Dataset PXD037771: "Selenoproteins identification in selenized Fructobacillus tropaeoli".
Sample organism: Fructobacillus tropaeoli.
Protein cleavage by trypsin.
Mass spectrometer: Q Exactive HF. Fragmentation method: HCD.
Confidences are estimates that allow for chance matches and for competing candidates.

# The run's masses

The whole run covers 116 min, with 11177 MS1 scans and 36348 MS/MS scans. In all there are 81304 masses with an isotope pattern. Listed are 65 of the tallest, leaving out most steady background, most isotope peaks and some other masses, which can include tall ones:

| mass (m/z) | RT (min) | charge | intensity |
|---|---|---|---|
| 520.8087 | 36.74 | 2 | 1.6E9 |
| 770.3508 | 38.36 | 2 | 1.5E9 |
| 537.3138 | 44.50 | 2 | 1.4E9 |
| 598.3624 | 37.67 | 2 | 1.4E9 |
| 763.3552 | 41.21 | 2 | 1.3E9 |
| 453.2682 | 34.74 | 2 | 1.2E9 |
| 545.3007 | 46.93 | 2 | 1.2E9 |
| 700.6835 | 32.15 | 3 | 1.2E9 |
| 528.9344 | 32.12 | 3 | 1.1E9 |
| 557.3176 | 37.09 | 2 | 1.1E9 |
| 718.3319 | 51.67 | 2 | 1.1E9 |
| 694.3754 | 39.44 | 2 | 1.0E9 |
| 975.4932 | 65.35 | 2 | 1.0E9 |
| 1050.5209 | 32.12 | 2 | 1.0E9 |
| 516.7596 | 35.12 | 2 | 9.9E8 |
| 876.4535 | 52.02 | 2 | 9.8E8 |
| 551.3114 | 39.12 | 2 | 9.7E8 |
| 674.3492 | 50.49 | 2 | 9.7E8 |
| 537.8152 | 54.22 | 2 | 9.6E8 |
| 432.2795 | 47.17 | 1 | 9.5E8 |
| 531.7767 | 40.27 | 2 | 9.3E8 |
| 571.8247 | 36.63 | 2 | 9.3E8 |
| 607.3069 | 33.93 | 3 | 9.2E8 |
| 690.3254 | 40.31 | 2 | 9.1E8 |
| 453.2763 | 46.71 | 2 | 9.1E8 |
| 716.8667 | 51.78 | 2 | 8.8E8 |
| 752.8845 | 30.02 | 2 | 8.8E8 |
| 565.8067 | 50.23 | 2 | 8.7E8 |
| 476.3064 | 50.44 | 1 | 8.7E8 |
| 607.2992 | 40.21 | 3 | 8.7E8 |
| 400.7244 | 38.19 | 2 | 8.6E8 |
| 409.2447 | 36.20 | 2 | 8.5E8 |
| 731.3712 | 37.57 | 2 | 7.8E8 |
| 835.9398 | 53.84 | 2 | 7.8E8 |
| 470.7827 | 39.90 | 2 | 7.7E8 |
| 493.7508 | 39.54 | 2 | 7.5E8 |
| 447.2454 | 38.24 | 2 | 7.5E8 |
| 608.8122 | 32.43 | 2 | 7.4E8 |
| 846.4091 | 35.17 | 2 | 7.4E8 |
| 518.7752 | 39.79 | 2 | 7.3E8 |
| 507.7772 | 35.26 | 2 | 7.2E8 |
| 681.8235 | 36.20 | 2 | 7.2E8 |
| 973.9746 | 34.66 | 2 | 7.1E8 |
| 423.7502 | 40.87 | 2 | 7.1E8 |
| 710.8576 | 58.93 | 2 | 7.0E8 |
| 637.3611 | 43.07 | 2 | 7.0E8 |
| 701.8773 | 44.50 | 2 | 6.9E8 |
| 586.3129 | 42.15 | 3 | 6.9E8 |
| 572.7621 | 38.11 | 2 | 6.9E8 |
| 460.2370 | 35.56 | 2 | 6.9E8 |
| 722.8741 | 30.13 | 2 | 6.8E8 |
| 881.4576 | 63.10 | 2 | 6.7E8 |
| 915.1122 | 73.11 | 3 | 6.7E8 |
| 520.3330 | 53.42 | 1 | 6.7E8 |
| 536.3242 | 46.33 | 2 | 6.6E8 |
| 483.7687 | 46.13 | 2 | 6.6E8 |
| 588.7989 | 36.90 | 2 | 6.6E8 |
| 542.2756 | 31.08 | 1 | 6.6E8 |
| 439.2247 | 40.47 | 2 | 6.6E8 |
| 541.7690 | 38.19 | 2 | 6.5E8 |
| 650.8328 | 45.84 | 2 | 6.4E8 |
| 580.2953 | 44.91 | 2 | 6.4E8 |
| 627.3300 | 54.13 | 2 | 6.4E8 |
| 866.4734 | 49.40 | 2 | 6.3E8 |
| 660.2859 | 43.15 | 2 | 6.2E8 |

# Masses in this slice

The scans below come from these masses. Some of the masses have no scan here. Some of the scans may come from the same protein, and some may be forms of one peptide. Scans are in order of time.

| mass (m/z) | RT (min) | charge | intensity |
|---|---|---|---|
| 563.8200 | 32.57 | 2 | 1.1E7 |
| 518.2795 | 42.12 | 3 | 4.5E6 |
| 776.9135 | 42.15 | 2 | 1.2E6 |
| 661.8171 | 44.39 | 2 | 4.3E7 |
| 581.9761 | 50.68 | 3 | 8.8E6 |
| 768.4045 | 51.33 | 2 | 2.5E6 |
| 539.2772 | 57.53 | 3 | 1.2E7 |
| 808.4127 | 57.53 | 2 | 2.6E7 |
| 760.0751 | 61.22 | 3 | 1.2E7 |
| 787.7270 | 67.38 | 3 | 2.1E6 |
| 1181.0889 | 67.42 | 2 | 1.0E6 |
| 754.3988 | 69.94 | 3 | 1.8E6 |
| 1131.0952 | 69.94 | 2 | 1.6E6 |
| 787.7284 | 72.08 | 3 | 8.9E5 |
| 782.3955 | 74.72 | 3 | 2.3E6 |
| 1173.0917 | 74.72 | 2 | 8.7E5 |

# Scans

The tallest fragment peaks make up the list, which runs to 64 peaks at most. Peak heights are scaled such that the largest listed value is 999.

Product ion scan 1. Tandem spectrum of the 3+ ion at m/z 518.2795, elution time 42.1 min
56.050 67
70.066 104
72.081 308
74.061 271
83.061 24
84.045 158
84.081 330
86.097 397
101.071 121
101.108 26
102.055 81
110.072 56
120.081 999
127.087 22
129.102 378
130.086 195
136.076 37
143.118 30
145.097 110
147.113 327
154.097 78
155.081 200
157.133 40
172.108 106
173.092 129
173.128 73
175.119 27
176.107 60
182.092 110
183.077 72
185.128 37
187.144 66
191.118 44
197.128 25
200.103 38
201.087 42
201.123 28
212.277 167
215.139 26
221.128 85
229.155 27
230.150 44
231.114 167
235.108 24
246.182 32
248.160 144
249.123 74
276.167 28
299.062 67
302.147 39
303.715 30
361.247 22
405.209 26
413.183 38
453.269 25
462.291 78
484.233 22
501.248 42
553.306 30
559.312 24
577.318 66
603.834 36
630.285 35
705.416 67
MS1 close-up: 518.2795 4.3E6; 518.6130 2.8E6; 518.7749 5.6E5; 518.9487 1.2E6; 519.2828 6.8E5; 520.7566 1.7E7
Assignments:
| m/z | ion |
|---|---|
| 147.113 | y1 +K |
| 74.061 | y1^2 |
| 248.160 | y2 +T |
| 361.247 | y3 +L |
| 462.291 | y4 +T |
| 577.318 | y5 +D |
| 705.416 | y6 +K |
| 453.269 | y8^2 +TV |
| 553.306 | y10^2 +AE |
| 603.834 | y11^2 +T |
| 200.103 | b2 +QA |
| 129.102 | y1-18 |
| 130.086 | y1-17 |
| 230.150 | y2-18 |
| 559.312 | y5-18 |
| 182.092 | b2-18 |
| 183.077 | b2-17 |
| 501.248 | b5-18 |
| 630.285 | b6-18 |
| 101.071 | a1 |
| 172.108 | a2 |
| 145.097 | TA-28 internal |
| 155.081 | TA-18 internal |
| 173.092 | TA internal |
| 173.128 | TV-28 internal |
| 187.144 | TL-28 internal |
| 197.128 | TL-18 internal |
| 201.087 | AE internal |
| 201.123 | TV internal |
| 215.139 | TL internal |
| 221.128 | FT-28 internal |
| 231.114 | FT-18 internal |
| 249.123 | FT internal |
| 72.081 | imm(V) |
| 84.045 | imm(E-18) |
| 84.081 | imm(K-17) |
| 86.097 | imm(L/I) |
| 101.108 | imm(K) |
| 102.055 | imm(E) |
| 120.081 | imm(F) |
ID: QAFTAETVKDTLTK (confident)

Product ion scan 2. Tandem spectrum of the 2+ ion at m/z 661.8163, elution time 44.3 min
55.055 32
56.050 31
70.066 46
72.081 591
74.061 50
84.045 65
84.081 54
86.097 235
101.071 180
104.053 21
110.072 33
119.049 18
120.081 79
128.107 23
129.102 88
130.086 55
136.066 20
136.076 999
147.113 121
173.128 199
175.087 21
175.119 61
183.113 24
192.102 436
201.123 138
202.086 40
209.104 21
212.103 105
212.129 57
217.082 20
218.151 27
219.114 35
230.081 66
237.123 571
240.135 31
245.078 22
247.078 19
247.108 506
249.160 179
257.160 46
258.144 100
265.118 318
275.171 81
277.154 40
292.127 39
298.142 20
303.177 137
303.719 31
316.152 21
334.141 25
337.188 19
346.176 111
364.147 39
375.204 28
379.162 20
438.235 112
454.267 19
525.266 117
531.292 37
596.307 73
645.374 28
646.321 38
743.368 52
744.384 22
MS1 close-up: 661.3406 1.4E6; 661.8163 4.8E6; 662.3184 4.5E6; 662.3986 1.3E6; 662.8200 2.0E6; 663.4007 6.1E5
Assignments:
| m/z | ion |
|---|---|
| 147.113 | y1 +K |
| 275.171 | y2 +Q |
| 438.235 | y3 +Y |
| 525.266 | y4 +S |
| 596.307 | y5 +A |
| 743.368 | y6 +F |
| 265.118 | b2 +YT |
| 129.102 | y1-18 |
| 130.086 | y1-17 |
| 257.160 | y2-18 |
| 258.144 | y2-17 |
| 247.108 | b2-18 |
| 346.176 | b3-18 |
| 237.123 | a2 |
| 173.128 | TV-28 internal |
| 183.113 | TV-18 internal |
| 201.123 | TV internal |
| 217.082 | TD internal |
| 219.114 | FA internal |
| 292.127 | YQ internal |
| 298.142 | VTD-18 internal |
| 316.152 | VTD internal |
| 334.141 | DFA internal |
| 379.162 | SYQ internal |
| 72.081 | imm(V) |
| 74.061 | imm(T) |
| 84.045 | imm(Q-17) |
| 84.081 | imm(K-17) |
| 101.071 | imm(Q) |
| 120.081 | imm(F) |
| 136.076 | imm(Y) |
ID: YTVTDFASYQK (confident)

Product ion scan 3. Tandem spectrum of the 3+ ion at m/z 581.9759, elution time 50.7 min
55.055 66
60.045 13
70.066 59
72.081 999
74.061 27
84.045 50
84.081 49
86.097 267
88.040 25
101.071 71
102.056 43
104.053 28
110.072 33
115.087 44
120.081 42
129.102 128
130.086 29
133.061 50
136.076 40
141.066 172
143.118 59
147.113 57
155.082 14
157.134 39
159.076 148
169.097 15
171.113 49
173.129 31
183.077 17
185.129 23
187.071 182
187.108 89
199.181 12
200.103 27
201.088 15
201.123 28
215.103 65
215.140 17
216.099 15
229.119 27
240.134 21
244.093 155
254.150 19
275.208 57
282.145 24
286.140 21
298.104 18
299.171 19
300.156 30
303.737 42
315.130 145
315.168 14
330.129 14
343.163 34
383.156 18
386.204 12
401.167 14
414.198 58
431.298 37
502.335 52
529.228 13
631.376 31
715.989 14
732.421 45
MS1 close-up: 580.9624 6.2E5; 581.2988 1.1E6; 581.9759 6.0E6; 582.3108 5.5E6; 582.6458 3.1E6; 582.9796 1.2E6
Assignments:
| m/z | ion |
|---|---|
| 147.113 | y1 +K |
| 74.061 | y1^2 |
| 275.208 | y2 +K |
| 431.298 | y4 +GV |
| 502.335 | y5 +A |
| 631.376 | y6 +E |
| 732.421 | y7 +T |
| 187.071 | b2 +AD |
| 286.140 | b3 +V |
| 401.167 | b4 +D |
| 529.228 | b5 +Q |
| 129.102 | y1-18 |
| 130.086 | y1-17 |
| 383.156 | b4-18 |
| 159.076 | a2 |
| 143.118 | AV-28 internal |
| 157.134 | AL-28 internal |
| 171.113 | AV internal |
| 183.077 | EA-18 internal |
| 185.129 | AL internal |
| 187.108 | DV-28 internal |
| 200.103 | QA internal |
| 201.088 | EA internal |
| 201.123 | VE-28 internal |
| 215.103 | DV internal |
| 215.140 | LT internal |
| 216.099 | DQ-28 internal |
| 229.119 | VE internal |
| 244.093 | DQ internal |
| 282.145 | AVE-18 internal |
| 299.171 | QAV internal |
| 300.156 | AVE internal |
| 315.130 | DQA internal |
| 330.129 | DVD internal |
| 343.163 | VDQ internal |
| 414.198 | VDQA internal |
| 72.081 | imm(V) |
| 84.045 | imm(E-18) |
| 84.081 | imm(K-17) |
| 86.097 | imm(L/I) |
| 88.040 | imm(D) |
| 101.071 | imm(Q) |
| 102.056 | imm(E) |
ID: ADVDQAVEALTEAGVKK (confident)

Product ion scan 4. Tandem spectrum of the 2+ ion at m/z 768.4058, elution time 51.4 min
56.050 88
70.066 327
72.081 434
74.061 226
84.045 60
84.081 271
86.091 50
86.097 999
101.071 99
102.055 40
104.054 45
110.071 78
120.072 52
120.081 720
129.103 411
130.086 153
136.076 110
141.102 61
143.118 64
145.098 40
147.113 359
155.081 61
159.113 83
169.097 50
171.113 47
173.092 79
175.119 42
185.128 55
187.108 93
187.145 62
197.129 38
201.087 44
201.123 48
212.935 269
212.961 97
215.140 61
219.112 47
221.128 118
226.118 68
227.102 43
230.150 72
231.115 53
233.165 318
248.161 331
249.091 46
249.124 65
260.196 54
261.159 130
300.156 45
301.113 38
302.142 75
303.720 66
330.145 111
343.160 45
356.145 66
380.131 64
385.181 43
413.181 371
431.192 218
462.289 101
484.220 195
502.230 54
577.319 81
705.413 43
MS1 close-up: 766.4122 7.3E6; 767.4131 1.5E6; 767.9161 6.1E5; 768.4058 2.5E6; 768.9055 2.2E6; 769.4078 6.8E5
Against scan 1, this peptide measures about 17.02 Da lighter. Recurring here: that scan's y1, y2, y4, y5 and y6.
Assignments:
| m/z | ion |
|---|---|
| 147.113 | y1 +K |
| 248.161 | y2 +T |
| 462.289 | y4 +TL |
| 577.319 | y5 +D |
| 705.413 | y6 +K |
| 330.145 | b3 +(pyro)-QAF |
| 431.192 | b4 +T |
| 502.230 | b5 +A |
| 129.103 | y1-18 |
| 130.086 | y1-17 |
| 230.150 | y2-18 |
| 413.181 | b4-18 |
| 484.220 | b5-18 |
| 84.045 | a1 |
| 155.081 | a2 |
| 145.098 | TA-28 internal |
| 173.092 | TA internal |
| 187.145 | TL-28 internal |
| 197.129 | TL-18 internal |
| 201.087 | AE internal |
| 201.123 | TV internal |
| 215.140 | TL internal |
| 219.112 | AF internal |
| 221.128 | FT-28 internal |
| 231.115 | FT-18 internal |
| 249.124 | FT internal |
| 72.081 | imm(V) |
| 74.061 | imm(T) |
| 84.081 | imm(K-17) |
| 86.097 | imm(L/I) |
| 101.071 | imm(Q) |
| 102.055 | imm(E) |
| 120.081 | imm(F) |
ID: (pyro)-QAFTAETVKDTLTK (probable)

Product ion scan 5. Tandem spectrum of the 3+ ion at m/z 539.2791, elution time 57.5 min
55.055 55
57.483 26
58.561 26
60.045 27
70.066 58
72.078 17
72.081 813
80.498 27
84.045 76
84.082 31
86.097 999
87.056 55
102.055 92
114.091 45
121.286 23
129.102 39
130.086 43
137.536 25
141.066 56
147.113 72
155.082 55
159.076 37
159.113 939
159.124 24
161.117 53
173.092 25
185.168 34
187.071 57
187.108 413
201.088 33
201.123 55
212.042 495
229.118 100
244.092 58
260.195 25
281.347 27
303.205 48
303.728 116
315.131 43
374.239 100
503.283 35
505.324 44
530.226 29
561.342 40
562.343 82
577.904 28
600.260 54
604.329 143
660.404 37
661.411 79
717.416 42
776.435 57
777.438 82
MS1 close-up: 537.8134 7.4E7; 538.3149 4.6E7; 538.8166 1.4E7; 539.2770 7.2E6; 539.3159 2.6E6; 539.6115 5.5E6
Against scan 3, this peptide measures about 128.09 Da lighter. The peaks in common include that scan's b2 and y1. Moved by the same mass: scan 3's y4 to 303.205 (y3 here), y5 to 374.239 (y4 here), y6 to 503.283 (y5 here), y7 to 604.329 (y6 here).
Assignments:
| m/z | ion |
|---|---|
| 147.113 | y1 +K |
| 303.205 | y3 +GV |
| 374.239 | y4 +A |
| 503.283 | y5 +E |
| 604.329 | y6 +T |
| 717.416 | y7 +L |
| 187.071 | b2 +AD |
| 600.260 | b6 |
| 129.102 | y1-18 |
| 130.086 | y1-17 |
| 159.076 | a2 |
| 173.092 | EA-28 internal |
| 201.088 | EA internal |
| 201.123 | VE-28 internal |
| 229.118 | VE internal |
| 244.092 | DQ internal |
| 315.131 | DQA internal |
| 72.081 | imm(V) |
| 84.045 | imm(E-18) |
| 84.082 | imm(K-17) |
| 86.097 | imm(L/I) |
| 102.055 | imm(E) |
ID: ADVDQAVEALTEAGVK (confident)

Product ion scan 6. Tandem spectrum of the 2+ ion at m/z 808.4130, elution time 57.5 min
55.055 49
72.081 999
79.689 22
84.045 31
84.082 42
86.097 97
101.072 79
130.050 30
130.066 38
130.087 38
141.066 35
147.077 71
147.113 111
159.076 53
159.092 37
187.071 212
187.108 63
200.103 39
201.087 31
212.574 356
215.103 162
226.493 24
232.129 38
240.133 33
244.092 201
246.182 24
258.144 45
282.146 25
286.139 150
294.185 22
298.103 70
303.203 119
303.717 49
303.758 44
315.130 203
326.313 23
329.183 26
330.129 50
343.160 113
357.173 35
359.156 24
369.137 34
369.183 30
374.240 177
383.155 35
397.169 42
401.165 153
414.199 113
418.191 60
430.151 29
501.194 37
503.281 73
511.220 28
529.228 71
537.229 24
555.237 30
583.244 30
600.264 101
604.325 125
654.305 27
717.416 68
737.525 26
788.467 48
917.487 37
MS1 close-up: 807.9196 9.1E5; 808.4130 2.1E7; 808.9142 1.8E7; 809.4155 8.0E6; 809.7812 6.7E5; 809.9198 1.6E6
The same neutral mass as scan 5, in a different charge state and at about the same time. The peaks in common include scan 5's b2, b6, y1, y3, y4, y5, y6 and y7.
Assignments:
| m/z | ion |
|---|---|
| 147.113 | y1 +K |
| 246.182 | y2 +V |
| 303.203 | y3 +G |
| 374.240 | y4 +A |
| 503.281 | y5 +E |
| 604.325 | y6 +T |
| 717.416 | y7 +L |
| 917.487 | y9 +EA |
| 187.071 | b2 +AD |
| 286.139 | b3 +V |
| 401.165 | b4 +D |
| 529.228 | b5 +Q |
| 600.264 | b6 +A |
| 130.087 | y1-17 |
| 383.155 | b4-18 |
| 511.220 | b5-18 |
| 583.244 | b6-17 |
| 159.076 | a2 |
| 258.144 | a3 |
| 187.108 | DV-28 internal |
| 200.103 | QA internal |
| 201.087 | EA internal |
| 215.103 | DV internal |
| 244.092 | DQ internal |
| 315.130 | DQA internal |
| 330.129 | DVD internal |
| 343.160 | VDQ internal |
| 359.156 | TEAG internal |
| 414.199 | VDQA internal |
| 72.081 | imm(V) |
| 84.045 | imm(E-18) |
| 84.082 | imm(K-17) |
| 86.097 | imm(L/I) |
| 101.072 | imm(Q) |
ID: ADVDQAVEALTEAGVK (confident)

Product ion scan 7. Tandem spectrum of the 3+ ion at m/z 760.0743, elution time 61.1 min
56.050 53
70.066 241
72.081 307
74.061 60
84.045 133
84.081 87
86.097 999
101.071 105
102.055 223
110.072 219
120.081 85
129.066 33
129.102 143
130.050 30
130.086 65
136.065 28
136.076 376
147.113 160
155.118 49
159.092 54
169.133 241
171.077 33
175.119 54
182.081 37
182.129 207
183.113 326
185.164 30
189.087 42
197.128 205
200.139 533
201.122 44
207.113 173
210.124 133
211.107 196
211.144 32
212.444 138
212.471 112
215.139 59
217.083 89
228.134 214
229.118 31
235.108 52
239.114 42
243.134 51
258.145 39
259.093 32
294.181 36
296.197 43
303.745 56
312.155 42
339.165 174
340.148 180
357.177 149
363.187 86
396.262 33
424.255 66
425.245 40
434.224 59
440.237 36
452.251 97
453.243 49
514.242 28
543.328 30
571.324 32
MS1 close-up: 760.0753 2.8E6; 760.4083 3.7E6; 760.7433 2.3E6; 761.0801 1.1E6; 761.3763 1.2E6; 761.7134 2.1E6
Assignments:
| m/z | ion |
|---|---|
| 147.113 | y1 +K |
| 74.061 | y1^2 |
| 363.187 | y3 +SE |
| 434.224 | y4 +A |
| 228.134 | b2 +QV |
| 357.177 | b3 +E |
| 129.102 | y1-18 |
| 130.086 | y1-17 |
| 258.145 | y2-18 |
| 210.124 | b2-18 |
| 211.107 | b2-17 |
| 340.148 | b3-17 |
| 101.071 | a1 |
| 200.139 | a2 |
| 129.066 | GA internal |
| 169.133 | PV-28 internal |
| 189.087 | SE-28 internal |
| 197.128 | PV internal |
| 201.122 | VE-28 internal |
| 211.144 | LP internal |
| 215.139 | EL-28 internal |
| 217.083 | SE internal |
| 229.118 | VE internal |
| 239.114 | HT internal |
| 243.134 | EL internal |
| 296.197 | PVV internal |
| 424.255 | PVVGA internal |
| 571.324 | PVVGAF internal |
| 70.066 | imm(P) |
| 72.081 | imm(V) |
| 84.045 | imm(E-18) |
| 84.081 | imm(K-17) |
| 86.097 | imm(L/I) |
| 102.055 | imm(E) |
| 110.072 | imm(H) |
| 120.081 | imm(F) |
ID: QVELPVVGAFHTPLLNEASEK (probable)

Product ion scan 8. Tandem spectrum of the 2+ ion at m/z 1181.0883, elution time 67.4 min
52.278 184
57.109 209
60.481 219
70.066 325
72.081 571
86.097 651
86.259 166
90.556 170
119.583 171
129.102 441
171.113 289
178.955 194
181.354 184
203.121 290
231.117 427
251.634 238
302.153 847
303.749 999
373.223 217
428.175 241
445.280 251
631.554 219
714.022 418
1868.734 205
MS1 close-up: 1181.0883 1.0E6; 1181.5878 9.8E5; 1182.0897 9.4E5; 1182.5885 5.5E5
Assignments:
| m/z | ion |
|---|---|
| 445.280 | y4 |
| 231.117 | b2 +MV |
| 302.153 | b3 +A |
| 129.102 | y1-18 |
| 203.121 | a2 |
| 72.081 | imm(V) |
| 86.097 | imm(L/I) |
ID: MVAVLDDNQDM(ox)IVEVVEGLQK (possible)

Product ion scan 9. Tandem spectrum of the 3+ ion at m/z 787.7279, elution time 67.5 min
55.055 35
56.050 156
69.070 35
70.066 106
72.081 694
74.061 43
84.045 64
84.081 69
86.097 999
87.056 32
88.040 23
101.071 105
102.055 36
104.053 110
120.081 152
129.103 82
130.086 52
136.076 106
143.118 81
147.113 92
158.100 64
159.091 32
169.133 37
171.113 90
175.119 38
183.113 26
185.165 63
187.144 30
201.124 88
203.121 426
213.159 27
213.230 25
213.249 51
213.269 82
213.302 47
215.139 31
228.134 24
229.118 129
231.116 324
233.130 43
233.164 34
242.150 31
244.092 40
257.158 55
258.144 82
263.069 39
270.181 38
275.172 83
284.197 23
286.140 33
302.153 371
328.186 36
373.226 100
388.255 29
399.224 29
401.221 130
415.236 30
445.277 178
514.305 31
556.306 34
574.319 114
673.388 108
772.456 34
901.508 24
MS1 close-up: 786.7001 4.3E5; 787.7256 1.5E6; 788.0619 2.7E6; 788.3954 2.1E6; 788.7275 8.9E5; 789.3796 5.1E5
Assignments:
| m/z | ion |
|---|---|
| 147.113 | y1 +K |
| 74.061 | y1^2 |
| 275.172 | y2 +Q |
| 388.255 | y3 +L |
| 445.277 | y4 +G |
| 574.319 | y5 +E |
| 673.388 | y6 +V |
| 772.456 | y7 +V |
| 231.116 | b2 +MV |
| 302.153 | b3 +A |
| 401.221 | b4 +V |
| 514.305 | b5 +L |
| 129.103 | y1-18 |
| 130.086 | y1-17 |
| 257.158 | y2-18 |
| 258.144 | y2-17 |
| 556.306 | y5-18 |
| 203.121 | a2 |
| 373.226 | a4 |
| 143.118 | VA-28 internal |
| 171.113 | VA internal |
| 185.165 | VL-28 internal |
| 201.124 | LD-28 internal |
| 213.159 | VL internal |
| 229.118 | LD internal |
| 242.150 | LQ internal |
| 244.092 | QD internal |
| 263.069 | DM(ox) internal |
| 270.181 | VAV internal |
| 284.197 | AVL internal |
| 286.140 | VEG internal |
| 328.186 | VLD internal |
| 399.224 | AVLD internal |
| 72.081 | imm(V) |
| 84.045 | imm(E-18) |
| 84.081 | imm(K-17) |
| 86.097 | imm(L/I) |
| 87.056 | imm(N) |
| 88.040 | imm(D) |
| 101.071 | imm(Q) |
| 102.055 | imm(E) |
| 104.053 | imm(M) |
ID: MVAVLDDNQDM(ox)IVEVVEGLQK (confident)

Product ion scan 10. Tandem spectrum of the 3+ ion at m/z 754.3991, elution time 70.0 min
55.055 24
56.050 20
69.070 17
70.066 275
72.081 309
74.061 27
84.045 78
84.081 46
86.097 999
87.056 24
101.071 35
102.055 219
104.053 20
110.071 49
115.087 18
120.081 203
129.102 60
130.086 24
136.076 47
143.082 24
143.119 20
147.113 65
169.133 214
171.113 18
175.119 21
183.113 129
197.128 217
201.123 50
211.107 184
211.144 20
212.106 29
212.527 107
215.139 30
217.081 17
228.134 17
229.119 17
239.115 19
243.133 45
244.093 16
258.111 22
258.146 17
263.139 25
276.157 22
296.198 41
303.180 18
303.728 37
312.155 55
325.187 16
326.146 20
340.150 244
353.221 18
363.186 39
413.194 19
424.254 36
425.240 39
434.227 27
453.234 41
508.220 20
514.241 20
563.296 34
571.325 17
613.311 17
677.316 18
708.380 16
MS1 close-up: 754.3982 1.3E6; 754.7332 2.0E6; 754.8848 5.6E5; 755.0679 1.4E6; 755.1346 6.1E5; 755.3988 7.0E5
Relative to scan 7, this peptide measures about 17.03 Da lighter. Recurring here: that scan's y1, y1^2, y3 and y4. Moved by the same mass: that scan's b2 to 211.107, b3 to 340.150.
Assignments:
| m/z | ion |
|---|---|
| 147.113 | y1 +K |
| 74.061 | y1^2 |
| 276.157 | y2 +E |
| 363.186 | y3 +S |
| 434.227 | y4 +A |
| 677.316 | y6 +NE |
| 211.107 | b2 +(pyro)-QV |
| 340.150 | b3 +E |
| 453.234 | b4 +L |
| 129.102 | y1-18 |
| 130.086 | y1-17 |
| 258.146 | y2-18 |
| 84.045 | a1 |
| 183.113 | a2 |
| 312.155 | a3 |
| 425.240 | a4 |
| 169.133 | PV-28 internal |
| 197.128 | PV internal |
| 201.123 | VE-28 internal |
| 211.144 | LP internal |
| 215.139 | EL-28 internal |
| 217.081 | SE internal |
| 228.134 | LN internal |
| 229.119 | VE internal |
| 239.115 | HT internal |
| 243.133 | EL internal |
| 244.093 | NE internal |
| 296.198 | PVV internal |
| 353.221 | PVVG internal |
| 413.194 | GAFH internal |
| 424.254 | PVVGA internal |
| 571.325 | PVVGAF internal |
| 70.066 | imm(P) |
| 72.081 | imm(V) |
| 84.081 | imm(K-17) |
| 86.097 | imm(L/I) |
| 87.056 | imm(N) |
| 101.071 | imm(Q) |
| 102.055 | imm(E) |
| 110.071 | imm(H) |
| 120.081 | imm(F) |
ID: (pyro)-QVELPVVGAFHTPLLNEASEK (probable)

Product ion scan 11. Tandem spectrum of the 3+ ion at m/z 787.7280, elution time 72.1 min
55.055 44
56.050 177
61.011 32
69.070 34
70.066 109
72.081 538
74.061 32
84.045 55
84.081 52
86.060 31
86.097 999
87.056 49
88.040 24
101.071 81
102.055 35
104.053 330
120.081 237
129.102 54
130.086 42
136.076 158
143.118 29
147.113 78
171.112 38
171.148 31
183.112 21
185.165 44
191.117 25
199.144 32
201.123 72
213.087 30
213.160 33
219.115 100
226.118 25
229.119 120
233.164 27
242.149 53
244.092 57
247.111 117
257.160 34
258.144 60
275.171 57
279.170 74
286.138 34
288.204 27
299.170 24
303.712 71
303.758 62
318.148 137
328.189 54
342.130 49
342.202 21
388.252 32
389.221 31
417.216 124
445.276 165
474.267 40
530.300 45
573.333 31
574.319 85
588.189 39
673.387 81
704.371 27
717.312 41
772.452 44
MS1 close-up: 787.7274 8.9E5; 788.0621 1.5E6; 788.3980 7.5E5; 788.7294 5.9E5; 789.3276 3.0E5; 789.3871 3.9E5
Same precursor as scan 9, but 5 min later. A modification may sit on another residue here, which would move the fragments between the two sites. The peaks in common include scan 9's y1, y1^2, y2, y3, y4, y5, y6 and y7.
Assignments:
| m/z | ion |
|---|---|
| 147.113 | y1 +K |
| 74.061 | y1^2 |
| 275.171 | y2 +Q |
| 388.252 | y3 +L |
| 445.276 | y4 +G |
| 574.319 | y5 +E |
| 673.387 | y6 +V |
| 772.452 | y7 +V |
| 247.111 | b2 +M(ox)V |
| 318.148 | b3 +A |
| 417.216 | b4 +V |
| 530.300 | b5 +L |
| 129.102 | y1-18 |
| 130.086 | y1-17 |
| 257.160 | y2-18 |
| 258.144 | y2-17 |
| 328.189 | y6-18^2 |
| 183.112 | b2-64 |
| 219.115 | a2 |
| 389.221 | a4 |
| 143.118 | VA-28 internal |
| 171.112 | VA internal |
| 171.148 | VV-28 internal |
| 185.165 | VL-28 internal |
| 199.144 | VV internal |
| 201.123 | LD-28 internal |
| 213.160 | VL internal |
| 229.119 | LD internal |
| 242.149 | LQ internal |
| 244.092 | QD internal |
| 286.138 | VEG internal |
| 299.170 | GLQ internal |
| 342.202 | IVE internal |
| 72.081 | imm(V) |
| 84.045 | imm(E-18) |
| 84.081 | imm(K-17) |
| 86.097 | imm(L/I) |
| 87.056 | imm(N) |
| 88.040 | imm(D) |
| 101.071 | imm(Q) |
| 102.055 | imm(E) |
| 104.053 | imm(M) |
ID: M(ox)VAVLDDNQDMIVEVVEGLQK (confident)

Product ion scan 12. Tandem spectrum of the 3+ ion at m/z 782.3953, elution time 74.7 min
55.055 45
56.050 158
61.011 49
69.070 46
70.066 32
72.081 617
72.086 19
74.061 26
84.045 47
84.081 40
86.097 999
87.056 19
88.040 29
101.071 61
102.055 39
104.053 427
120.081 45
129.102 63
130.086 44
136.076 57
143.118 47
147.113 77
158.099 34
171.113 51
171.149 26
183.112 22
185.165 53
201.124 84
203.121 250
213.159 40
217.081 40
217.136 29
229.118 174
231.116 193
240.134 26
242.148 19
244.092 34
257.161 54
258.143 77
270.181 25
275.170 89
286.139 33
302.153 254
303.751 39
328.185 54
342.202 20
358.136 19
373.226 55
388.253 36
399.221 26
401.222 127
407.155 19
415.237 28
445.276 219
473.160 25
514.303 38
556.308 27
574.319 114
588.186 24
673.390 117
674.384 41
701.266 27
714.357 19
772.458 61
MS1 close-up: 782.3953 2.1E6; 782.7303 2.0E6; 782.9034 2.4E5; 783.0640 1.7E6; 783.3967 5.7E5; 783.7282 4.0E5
Relative to scan 9, this peptide measures about 16.00 Da lighter. The peaks in common include scan 9's y1, y1^2, y2, y3, y4, y5, y6 and y7.
Assignments:
| m/z | ion |
|---|---|
| 147.113 | y1 +K |
| 74.061 | y1^2 |
| 275.170 | y2 +Q |
| 388.253 | y3 +L |
| 445.276 | y4 +G |
| 574.319 | y5 +E |
| 673.390 | y6 +V |
| 772.458 | y7 +V |
| 231.116 | b2 +MV |
| 302.153 | b3 +A |
| 401.222 | b4 +V |
| 514.303 | b5 +L |
| 129.102 | y1-18 |
| 130.086 | y1-17 |
| 257.161 | y2-18 |
| 258.143 | y2-17 |
| 556.308 | y5-18 |
| 203.121 | a2 |
| 373.226 | a4 |
| 143.118 | VA-28 internal |
| 171.113 | VA internal |
| 185.165 | VL-28 internal |
| 201.124 | LD-28 internal |
| 213.159 | VL internal |
| 229.118 | LD internal |
| 242.148 | LQ internal |
| 244.092 | QD internal |
| 270.181 | VAV internal |
| 286.139 | VEG internal |
| 328.185 | VLD internal |
| 342.202 | IVE internal |
| 358.136 | DNQ internal |
| 399.221 | AVLD internal |
| 473.160 | DDNQ internal |
| 72.081 | imm(V) |
| 84.045 | imm(E-18) |
| 84.081 | imm(K-17) |
| 86.097 | imm(L/I) |
| 87.056 | imm(N) |
| 88.040 | imm(D) |
| 101.071 | imm(Q) |
| 102.055 | imm(E) |
| 104.053 | imm(M) |
ID: MVAVLDDNQDMIVEVVEGLQK (confident)

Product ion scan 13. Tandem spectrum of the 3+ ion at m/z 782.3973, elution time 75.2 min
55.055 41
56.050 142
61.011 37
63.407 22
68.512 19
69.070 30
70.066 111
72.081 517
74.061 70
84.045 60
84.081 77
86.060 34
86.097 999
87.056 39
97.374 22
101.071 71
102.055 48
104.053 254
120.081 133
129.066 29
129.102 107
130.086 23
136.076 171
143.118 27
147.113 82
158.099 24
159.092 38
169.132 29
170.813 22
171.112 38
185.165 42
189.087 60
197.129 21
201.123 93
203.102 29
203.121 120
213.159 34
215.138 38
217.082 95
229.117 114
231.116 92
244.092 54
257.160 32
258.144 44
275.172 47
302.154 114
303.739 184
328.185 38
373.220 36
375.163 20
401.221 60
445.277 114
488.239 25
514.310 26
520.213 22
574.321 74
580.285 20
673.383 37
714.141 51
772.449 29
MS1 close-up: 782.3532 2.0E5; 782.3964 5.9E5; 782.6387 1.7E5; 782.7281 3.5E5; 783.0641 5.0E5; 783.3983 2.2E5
The same precursor as scan 12 and at about the same time. Shared peaks include that scan's b5, y1, y1^2, y2, y4, y5, y6 and y7.
Assignments:
| m/z | ion |
|---|---|
| 147.113 | y1 +K |
| 74.061 | y1^2 |
| 275.172 | y2 +Q |
| 445.277 | y4 +GL |
| 574.321 | y5 +E |
| 673.383 | y6 +V |
| 772.449 | y7 +V |
| 231.116 | b2 +MV |
| 302.154 | b3 +A |
| 401.221 | b4 +V |
| 514.310 | b5 +L |
| 129.102 | y1-18 |
| 130.086 | y1-17 |
| 257.160 | y2-18 |
| 258.144 | y2-17 |
| 203.121 | a2 |
| 143.118 | VA-28 internal |
| 171.112 | VA internal |
| 185.165 | VL-28 internal |
| 201.123 | LD-28 internal |
| 213.159 | VL internal |
| 229.117 | LD internal |
| 244.092 | QD internal |
| 328.185 | VLD internal |
| 72.081 | imm(V) |
| 84.045 | imm(E-18) |
| 84.081 | imm(K-17) |
| 86.097 | imm(L/I) |
| 87.056 | imm(N) |
| 101.071 | imm(Q) |
| 102.055 | imm(E) |
| 104.053 | imm(M) |
ID: MVAVLDDNQDMIVEVVEGLQK (confident)

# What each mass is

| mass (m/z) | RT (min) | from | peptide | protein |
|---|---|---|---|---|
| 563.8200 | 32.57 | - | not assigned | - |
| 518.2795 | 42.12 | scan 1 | QAFTAETVKDTLTK | Malonyl CoA-acyl carrier protein transacylase (A0ABM9MUP9) |
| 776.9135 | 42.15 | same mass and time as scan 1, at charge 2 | QAFTAETVKDTLTK | Malonyl CoA-acyl carrier protein transacylase (A0ABM9MUP9) |
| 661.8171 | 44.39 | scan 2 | YTVTDFASYQK | Malonyl CoA-acyl carrier protein transacylase (A0ABM9MUP9) |
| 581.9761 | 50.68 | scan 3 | ADVDQAVEALTEAGVKK | Malonyl CoA-acyl carrier protein transacylase (A0ABM9MUP9) |
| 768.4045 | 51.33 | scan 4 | (pyro)-QAFTAETVKDTLTK | Malonyl CoA-acyl carrier protein transacylase (A0ABM9MUP9) |
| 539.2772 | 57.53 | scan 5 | ADVDQAVEALTEAGVK | Malonyl CoA-acyl carrier protein transacylase (A0ABM9MUP9) |
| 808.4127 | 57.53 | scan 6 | ADVDQAVEALTEAGVK | Malonyl CoA-acyl carrier protein transacylase (A0ABM9MUP9) |
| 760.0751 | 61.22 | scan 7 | QVELPVVGAFHTPLLNEASEK | Malonyl CoA-acyl carrier protein transacylase (A0ABM9MUP9) |
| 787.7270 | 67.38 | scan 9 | MVAVLDDNQDM(ox)IVEVVEGLQK | Malonyl CoA-acyl carrier protein transacylase (A0ABM9MUP9) |
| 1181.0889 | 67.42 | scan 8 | MVAVLDDNQDM(ox)IVEVVEGLQK (uncertain) | Malonyl CoA-acyl carrier protein transacylase (A0ABM9MUP9), if the peptide is right |
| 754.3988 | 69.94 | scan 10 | (pyro)-QVELPVVGAFHTPLLNEASEK | Malonyl CoA-acyl carrier protein transacylase (A0ABM9MUP9) |
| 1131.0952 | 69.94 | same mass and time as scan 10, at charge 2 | (pyro)-QVELPVVGAFHTPLLNEASEK | Malonyl CoA-acyl carrier protein transacylase (A0ABM9MUP9) |
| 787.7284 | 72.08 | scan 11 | M(ox)VAVLDDNQDMIVEVVEGLQK | Malonyl CoA-acyl carrier protein transacylase (A0ABM9MUP9) |
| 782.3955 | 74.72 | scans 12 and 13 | MVAVLDDNQDMIVEVVEGLQK | Malonyl CoA-acyl carrier protein transacylase (A0ABM9MUP9) |
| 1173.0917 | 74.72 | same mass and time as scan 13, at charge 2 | MVAVLDDNQDMIVEVVEGLQK | Malonyl CoA-acyl carrier protein transacylase (A0ABM9MUP9) |

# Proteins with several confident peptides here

- Scans 1, 2, 3, 4, 5, 6, 7, 9, 10, 11, 12 and 13: 6 peptides of Malonyl CoA-acyl carrier protein transacylase (R53137_KAKDMLNK_00840, A0ABM9MUP9). These scans cover residues 129-149, 172-209, 233-246 and 293-303 of its 313 residues. Scan 8 may belong here too.